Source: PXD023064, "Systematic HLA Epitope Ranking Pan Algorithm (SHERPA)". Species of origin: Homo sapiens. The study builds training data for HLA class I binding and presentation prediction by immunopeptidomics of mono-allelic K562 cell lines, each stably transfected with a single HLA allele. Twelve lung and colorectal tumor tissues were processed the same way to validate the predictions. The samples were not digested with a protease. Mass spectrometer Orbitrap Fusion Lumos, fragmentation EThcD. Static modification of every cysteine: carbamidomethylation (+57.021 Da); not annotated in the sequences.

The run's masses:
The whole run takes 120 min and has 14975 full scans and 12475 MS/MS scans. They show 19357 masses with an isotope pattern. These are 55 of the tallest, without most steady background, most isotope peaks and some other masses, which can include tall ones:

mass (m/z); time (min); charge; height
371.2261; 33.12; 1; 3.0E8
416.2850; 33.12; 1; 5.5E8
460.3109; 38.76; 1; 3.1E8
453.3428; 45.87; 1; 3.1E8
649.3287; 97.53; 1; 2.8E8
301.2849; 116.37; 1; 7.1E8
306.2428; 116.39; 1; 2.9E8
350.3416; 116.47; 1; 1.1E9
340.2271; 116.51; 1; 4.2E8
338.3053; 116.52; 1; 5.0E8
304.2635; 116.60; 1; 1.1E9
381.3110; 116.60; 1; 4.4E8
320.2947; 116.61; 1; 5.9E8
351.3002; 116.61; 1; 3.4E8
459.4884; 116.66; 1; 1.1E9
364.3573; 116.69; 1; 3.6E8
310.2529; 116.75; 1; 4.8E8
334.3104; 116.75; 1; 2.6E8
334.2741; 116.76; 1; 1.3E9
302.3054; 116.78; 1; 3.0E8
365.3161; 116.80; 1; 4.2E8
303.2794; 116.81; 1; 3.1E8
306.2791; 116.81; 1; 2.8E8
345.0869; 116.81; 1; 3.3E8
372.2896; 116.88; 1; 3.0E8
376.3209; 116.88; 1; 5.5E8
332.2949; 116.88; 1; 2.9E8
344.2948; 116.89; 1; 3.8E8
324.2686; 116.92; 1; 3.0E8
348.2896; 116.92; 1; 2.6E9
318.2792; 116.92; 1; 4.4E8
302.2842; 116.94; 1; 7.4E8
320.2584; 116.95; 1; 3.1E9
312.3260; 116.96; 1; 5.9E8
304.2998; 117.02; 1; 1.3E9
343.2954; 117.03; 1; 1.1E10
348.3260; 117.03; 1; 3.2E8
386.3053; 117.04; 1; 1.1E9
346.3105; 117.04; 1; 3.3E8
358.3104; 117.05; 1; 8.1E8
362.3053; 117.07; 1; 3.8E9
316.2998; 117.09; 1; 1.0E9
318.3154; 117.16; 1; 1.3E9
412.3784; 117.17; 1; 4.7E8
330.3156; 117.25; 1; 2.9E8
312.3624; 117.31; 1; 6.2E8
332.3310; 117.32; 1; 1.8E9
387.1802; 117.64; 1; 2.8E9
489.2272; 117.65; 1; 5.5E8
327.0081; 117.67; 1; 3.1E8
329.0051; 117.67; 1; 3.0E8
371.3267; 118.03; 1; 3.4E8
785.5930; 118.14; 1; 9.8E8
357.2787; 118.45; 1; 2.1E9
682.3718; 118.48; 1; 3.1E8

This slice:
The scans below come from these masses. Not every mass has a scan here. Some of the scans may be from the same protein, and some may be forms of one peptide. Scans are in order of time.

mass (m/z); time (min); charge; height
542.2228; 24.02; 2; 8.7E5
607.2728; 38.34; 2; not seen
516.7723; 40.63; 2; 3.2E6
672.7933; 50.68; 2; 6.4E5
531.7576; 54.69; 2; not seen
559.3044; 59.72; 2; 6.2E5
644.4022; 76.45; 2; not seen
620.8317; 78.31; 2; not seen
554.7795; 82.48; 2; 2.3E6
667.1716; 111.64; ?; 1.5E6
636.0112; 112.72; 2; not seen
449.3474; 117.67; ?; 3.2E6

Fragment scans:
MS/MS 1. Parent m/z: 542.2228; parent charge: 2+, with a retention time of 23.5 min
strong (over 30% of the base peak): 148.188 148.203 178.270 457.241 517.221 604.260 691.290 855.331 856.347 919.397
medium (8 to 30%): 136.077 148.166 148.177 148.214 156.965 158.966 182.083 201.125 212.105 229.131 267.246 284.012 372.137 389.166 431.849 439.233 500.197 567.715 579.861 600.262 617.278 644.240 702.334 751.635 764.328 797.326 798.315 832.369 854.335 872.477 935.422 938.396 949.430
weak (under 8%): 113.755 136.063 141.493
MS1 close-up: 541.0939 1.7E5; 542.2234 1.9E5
Possible identities:
1. EVPNCQSSY: 99%
Protein: ETS translocation variant 5 (ETV5, P41161)
Peaks accounted for:
  182.083 y1
  644.240 y5
  855.331 y7
  938.396 z8
  457.241 c4
  617.278 c5
  832.369 c7
  919.397 c8
  797.326 b7-H2O
  798.315 b7-NH3
  201.125 a2
  212.105 PN internal
  372.137 PNC internal
  500.197 PNCQ internal
  136.077 imm(Y)

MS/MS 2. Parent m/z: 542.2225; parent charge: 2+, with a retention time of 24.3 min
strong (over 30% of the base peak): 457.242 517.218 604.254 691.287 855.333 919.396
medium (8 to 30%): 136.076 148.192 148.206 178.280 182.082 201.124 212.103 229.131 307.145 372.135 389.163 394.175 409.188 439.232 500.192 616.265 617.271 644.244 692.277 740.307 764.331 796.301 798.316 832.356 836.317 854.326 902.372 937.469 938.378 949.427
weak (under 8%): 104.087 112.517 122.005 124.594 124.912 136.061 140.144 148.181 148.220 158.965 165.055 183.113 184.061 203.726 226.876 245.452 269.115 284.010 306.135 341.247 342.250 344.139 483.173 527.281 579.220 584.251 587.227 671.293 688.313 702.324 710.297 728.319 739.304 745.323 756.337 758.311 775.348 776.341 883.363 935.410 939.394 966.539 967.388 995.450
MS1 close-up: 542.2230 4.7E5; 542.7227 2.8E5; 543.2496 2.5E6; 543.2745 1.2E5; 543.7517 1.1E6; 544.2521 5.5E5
The same precursor as scan 1. Shared peaks include that scan's c4, c5, c7, c8, y1, y5, y7 and z8.
Possible identities:
1. EVPNCQSSY: 99%
Protein: ETS translocation variant 5 (ETV5, P41161)
Peaks accounted for:
  182.082 y1
  269.115 y2
  644.244 y5
  855.333 y7
  938.378 z8
  902.372 b8
  457.242 c4
  617.271 c5
  745.323 c6
  832.356 c7
  919.396 c8
  939.394 z8+H
  710.297 b6-H2O
  798.316 b7-NH3
  616.265 c5-H
  201.124 a2
  212.103 PN internal
  372.135 PNC internal
  500.192 PNCQ internal
  587.227 PNCQS internal
  136.076 imm(Y)

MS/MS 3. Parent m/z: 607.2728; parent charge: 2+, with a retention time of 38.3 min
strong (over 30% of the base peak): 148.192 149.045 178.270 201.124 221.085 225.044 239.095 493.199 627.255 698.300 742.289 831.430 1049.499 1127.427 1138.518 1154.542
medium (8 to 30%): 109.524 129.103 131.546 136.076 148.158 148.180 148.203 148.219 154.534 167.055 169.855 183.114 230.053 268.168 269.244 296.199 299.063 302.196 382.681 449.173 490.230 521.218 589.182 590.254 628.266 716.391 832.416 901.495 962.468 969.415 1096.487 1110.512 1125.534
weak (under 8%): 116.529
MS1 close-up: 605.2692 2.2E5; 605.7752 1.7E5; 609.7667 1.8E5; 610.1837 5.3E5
Possible identities:
1. EVINDKDMSY: 99%
Protein: Polypeptide N-acetylgalactosaminyltransferase 5 (GALNT5, Q7Z7M9)
Peaks accounted for:
  627.255 z5
  742.289 z6
  969.415 z8
  716.391 c6
  831.430 c7
  962.468 c8
  1049.499 c9
  628.266 z5+H
  201.124 a2
  136.076 imm(Y)

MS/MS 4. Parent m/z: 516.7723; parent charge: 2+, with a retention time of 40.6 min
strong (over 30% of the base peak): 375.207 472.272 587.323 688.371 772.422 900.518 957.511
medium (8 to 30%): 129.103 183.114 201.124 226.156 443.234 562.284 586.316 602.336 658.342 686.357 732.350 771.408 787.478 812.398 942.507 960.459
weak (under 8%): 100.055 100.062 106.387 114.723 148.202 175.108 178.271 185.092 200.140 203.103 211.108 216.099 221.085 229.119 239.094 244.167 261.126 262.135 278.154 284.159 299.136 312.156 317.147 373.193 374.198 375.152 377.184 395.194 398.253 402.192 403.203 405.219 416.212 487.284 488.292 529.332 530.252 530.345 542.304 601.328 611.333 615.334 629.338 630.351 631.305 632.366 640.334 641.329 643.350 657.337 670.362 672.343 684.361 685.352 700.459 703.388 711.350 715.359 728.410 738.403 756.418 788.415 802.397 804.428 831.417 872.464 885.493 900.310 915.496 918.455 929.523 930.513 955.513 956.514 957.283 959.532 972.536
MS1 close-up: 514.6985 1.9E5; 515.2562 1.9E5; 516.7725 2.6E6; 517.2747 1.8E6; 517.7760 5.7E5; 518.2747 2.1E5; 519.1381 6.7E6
Possible identities:
1. EVTTNIPKM: 99%
Protein: Volume-regulated anion channel subunit LRRC8D (LRRC8D, Q7L1W4)
Peaks accounted for:
  278.154 y2
  375.207 y3
  488.292 y4
  602.336 y5
  703.388 y6
  804.428 y7
  262.135 z2
  472.272 z4
  586.316 z5
  788.415 z7
  229.119 b2
  658.342 b6
  562.284 c5
  772.422 c7
  900.518 c8
  261.126 y2-NH3
  686.357 y6-NH3
  885.493 y8-H2O
  587.323 z5+H
  688.371 z6+H
  211.108 b2-H2O
  312.156 b3-H2O
  640.334 b6-H2O
  201.124 a2
  630.351 a6
  175.108 TT-CO internal
  185.092 TT-H2O internal
  203.103 TT internal
  216.099 TN internal
  226.156 PK internal
  299.136 TTN-H2O internal
  317.147 TTN internal

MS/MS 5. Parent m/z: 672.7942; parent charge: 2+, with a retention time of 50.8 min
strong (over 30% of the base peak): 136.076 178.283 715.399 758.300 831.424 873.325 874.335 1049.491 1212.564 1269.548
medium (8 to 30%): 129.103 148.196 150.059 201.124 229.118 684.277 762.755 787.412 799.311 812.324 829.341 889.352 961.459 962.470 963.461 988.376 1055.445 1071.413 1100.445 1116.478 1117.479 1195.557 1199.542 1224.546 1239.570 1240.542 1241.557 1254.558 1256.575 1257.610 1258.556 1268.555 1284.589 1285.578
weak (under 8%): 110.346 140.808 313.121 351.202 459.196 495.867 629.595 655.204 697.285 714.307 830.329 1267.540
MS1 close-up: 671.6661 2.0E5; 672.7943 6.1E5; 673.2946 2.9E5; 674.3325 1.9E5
Relative to scan 3, this peptide measures about 131.04 Da heavier. The peaks in common include that scan's c7, c8 and c9. Shifted by that mass: scan 3's z5 to 758.300 (z6 here), z6 to 873.325 (z7 here), z8 to 1100.445 (z9 here).
Possible identities:
1. EVINDKDMSYM: 99%
Protein: Polypeptide N-acetylgalactosaminyltransferase 5 (GALNT5, Q7Z7M9)
Peaks accounted for:
  150.059 y1
  313.121 y2
  889.352 y7
  1116.478 y9
  758.300 z6
  873.325 z7
  1100.445 z9
  1199.542 z10
  229.118 b2
  831.424 c7
  962.470 c8
  1049.491 c9
  1212.564 c10
  874.335 z7+H
  988.376 z8+H
  961.459 c8-H
  201.124 a2
  136.076 imm(Y)
  1117.479 y9 isotope

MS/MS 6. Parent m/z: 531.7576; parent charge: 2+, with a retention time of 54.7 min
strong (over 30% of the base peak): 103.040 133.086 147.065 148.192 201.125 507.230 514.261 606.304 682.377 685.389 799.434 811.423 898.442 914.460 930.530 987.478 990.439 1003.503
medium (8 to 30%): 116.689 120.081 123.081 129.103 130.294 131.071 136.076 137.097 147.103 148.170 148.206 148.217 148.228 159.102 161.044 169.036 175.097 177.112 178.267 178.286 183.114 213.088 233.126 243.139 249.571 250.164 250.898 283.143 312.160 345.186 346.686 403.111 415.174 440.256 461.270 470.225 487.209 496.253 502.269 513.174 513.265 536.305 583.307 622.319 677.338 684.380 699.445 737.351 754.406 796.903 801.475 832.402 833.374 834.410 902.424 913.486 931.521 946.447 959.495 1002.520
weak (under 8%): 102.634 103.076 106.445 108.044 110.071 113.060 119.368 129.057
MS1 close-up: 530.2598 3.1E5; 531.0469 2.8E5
Possible identities:
1. DIPDVKNDF: 99%
Protein: Volume-regulated anion channel subunit LRRC8D (LRRC8D, Q7L1W4) (or a close relative)
Peaks accounted for:
  622.319 y5
  737.351 y6
  834.410 y7
  507.230 z4
  606.304 z5
  685.389 c6
  799.434 c7
  914.460 c8
  684.380 c6-H
  201.125 a2
  120.081 imm(F)

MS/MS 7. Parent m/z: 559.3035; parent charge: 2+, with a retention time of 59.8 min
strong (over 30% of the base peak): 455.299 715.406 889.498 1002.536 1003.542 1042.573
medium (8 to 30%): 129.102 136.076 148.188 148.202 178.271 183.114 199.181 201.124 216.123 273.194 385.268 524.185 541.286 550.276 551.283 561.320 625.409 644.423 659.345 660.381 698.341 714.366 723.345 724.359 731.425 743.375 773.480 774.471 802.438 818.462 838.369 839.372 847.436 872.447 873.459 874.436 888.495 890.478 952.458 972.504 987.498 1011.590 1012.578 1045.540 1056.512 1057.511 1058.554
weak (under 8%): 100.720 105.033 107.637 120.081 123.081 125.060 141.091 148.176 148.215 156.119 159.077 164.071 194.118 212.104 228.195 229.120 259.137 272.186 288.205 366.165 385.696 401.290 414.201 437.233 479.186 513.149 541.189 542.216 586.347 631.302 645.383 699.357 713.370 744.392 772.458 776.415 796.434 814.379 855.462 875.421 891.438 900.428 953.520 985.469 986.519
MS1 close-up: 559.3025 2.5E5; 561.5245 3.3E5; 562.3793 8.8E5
Possible identities:
1. EVASAVCLRL: 98%
Protein: Dual E2 ubiquitin-conjugating enzyme/E3 ubiquitin-protein ligase BIRC6 (BIRC6, Q9NR09)
Peaks accounted for:
  288.205 y2
  401.290 y3
  561.320 y4
  660.381 y5
  731.425 y6
  818.462 y7
  889.498 y8
  272.186 z2
  385.268 z3
  715.406 z6
  802.438 z7
  873.459 z8
  437.233 z8²⁺
  229.120 b2
  986.519 b9
  847.436 c8
  1003.542 c9
  273.194 z2+H
  1002.536 c9-H
  201.124 a2

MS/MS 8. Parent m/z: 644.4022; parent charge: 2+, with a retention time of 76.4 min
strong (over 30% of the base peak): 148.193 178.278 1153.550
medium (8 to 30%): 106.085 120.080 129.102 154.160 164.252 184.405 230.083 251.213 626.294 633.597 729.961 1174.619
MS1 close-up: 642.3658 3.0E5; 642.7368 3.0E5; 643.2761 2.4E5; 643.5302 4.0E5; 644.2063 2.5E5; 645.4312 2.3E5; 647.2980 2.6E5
Possible identities: no peptide assigned

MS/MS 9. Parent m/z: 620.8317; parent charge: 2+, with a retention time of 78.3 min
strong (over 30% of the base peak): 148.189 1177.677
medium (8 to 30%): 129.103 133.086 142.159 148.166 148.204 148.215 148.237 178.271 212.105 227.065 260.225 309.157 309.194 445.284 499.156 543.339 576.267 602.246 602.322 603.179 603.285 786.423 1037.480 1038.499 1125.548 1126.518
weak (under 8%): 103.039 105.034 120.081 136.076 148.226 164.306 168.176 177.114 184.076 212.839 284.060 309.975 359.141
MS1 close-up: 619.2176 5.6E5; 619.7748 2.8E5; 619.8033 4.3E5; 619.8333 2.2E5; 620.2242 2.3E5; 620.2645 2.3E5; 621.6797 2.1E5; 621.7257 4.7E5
Possible identities: no confident match

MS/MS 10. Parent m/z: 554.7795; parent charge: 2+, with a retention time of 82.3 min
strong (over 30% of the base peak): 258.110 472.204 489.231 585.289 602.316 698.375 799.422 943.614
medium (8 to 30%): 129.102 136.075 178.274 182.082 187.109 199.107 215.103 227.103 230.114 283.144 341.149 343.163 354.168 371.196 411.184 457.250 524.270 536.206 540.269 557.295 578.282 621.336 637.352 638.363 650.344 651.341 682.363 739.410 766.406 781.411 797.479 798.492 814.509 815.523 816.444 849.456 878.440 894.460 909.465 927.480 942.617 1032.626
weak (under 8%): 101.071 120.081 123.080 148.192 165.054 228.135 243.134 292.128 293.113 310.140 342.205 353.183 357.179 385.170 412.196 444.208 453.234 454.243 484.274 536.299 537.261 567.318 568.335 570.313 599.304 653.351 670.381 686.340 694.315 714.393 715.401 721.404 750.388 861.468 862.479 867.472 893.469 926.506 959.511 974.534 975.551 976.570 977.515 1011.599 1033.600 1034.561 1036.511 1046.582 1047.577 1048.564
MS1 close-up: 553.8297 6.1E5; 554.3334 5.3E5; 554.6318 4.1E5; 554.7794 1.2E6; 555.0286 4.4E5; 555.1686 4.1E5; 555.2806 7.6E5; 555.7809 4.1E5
Possible identities:
1. DVQELLTQY: 99%
Protein: Signal recognition particle subunit SRP54 (SRP54, P61011)
Peaks accounted for:
  182.082 y1
  310.140 y2
  411.184 y3
  524.270 y4
  637.352 y5
  766.406 y6
  894.460 y7
  621.336 z5
  750.388 z6
  878.440 z7
  977.515 z8
  215.103 b2
  343.163 b3
  472.204 b4
  585.289 b5
  698.375 b6
  799.422 b7
  927.480 b8
  489.231 c4
  602.316 c5
  715.401 c6
  816.444 c7
  292.128 y2-H2O
  293.113 y2-NH3
  781.411 b7-H2O
  909.465 b8-H2O
  714.393 c6-H
  187.109 a2
  444.208 a4
  557.295 a5
  670.381 a6
  228.135 VQ internal
  230.114 TQ internal
  243.134 EL internal
  258.110 QE internal
  353.183 QEL-H2O internal
  357.179 VQE internal
  371.196 QEL internal
  484.274 QELL internal
  101.071 imm(Q)
  136.075 imm(Y)

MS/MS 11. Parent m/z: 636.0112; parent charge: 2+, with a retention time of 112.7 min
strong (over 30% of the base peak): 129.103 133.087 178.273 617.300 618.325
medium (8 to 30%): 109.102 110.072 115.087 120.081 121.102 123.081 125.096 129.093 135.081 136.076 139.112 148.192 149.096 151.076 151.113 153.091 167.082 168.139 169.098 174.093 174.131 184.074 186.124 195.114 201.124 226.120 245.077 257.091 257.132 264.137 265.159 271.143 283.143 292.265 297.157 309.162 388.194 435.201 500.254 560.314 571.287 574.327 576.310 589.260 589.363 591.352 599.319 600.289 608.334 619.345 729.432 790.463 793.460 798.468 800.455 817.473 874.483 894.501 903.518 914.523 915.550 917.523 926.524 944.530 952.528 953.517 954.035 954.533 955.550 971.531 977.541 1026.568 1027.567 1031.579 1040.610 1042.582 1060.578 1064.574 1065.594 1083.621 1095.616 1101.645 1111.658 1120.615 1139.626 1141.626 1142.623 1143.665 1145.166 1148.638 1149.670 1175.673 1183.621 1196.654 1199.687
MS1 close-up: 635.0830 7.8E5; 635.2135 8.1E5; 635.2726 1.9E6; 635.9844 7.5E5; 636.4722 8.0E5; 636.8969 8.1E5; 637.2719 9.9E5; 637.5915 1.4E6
Possible identities: unassigned

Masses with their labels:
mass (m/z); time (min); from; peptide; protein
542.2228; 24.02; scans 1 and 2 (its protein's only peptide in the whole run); EVPNCQSSY; ETV5 (rests on one peptide)
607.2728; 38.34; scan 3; EVINDKDMSY; GALNT5
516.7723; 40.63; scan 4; EVTTNIPKM; LRRC8D
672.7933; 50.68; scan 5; EVINDKDMSYM; GALNT5
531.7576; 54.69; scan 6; DIPDVKNDF; LRRC8D (or a close relative)
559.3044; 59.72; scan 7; EVASAVCLRL; BIRC6
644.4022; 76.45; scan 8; unlabelled; -
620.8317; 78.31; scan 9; unlabelled; -
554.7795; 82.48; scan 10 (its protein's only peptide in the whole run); DVQELLTQY; SRP54 (rests on one peptide)
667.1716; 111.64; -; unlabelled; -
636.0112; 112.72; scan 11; unlabelled; -
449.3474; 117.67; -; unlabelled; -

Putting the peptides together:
- Scans 3 and 5: 2 peptides of Polypeptide N-acetylgalactosaminyltransferase 5 (GALNT5, Q7Z7M9). These scans cover residues 618-628 of its 940 residues.
- Scans 4 and 6: 2 peptides of Volume-regulated anion channel subunit LRRC8D (LRRC8D, Q7L1W4). These scans cover residues 74-82 and 408-416 of its 858 residues. 1 of the peptides could also come from a close relative.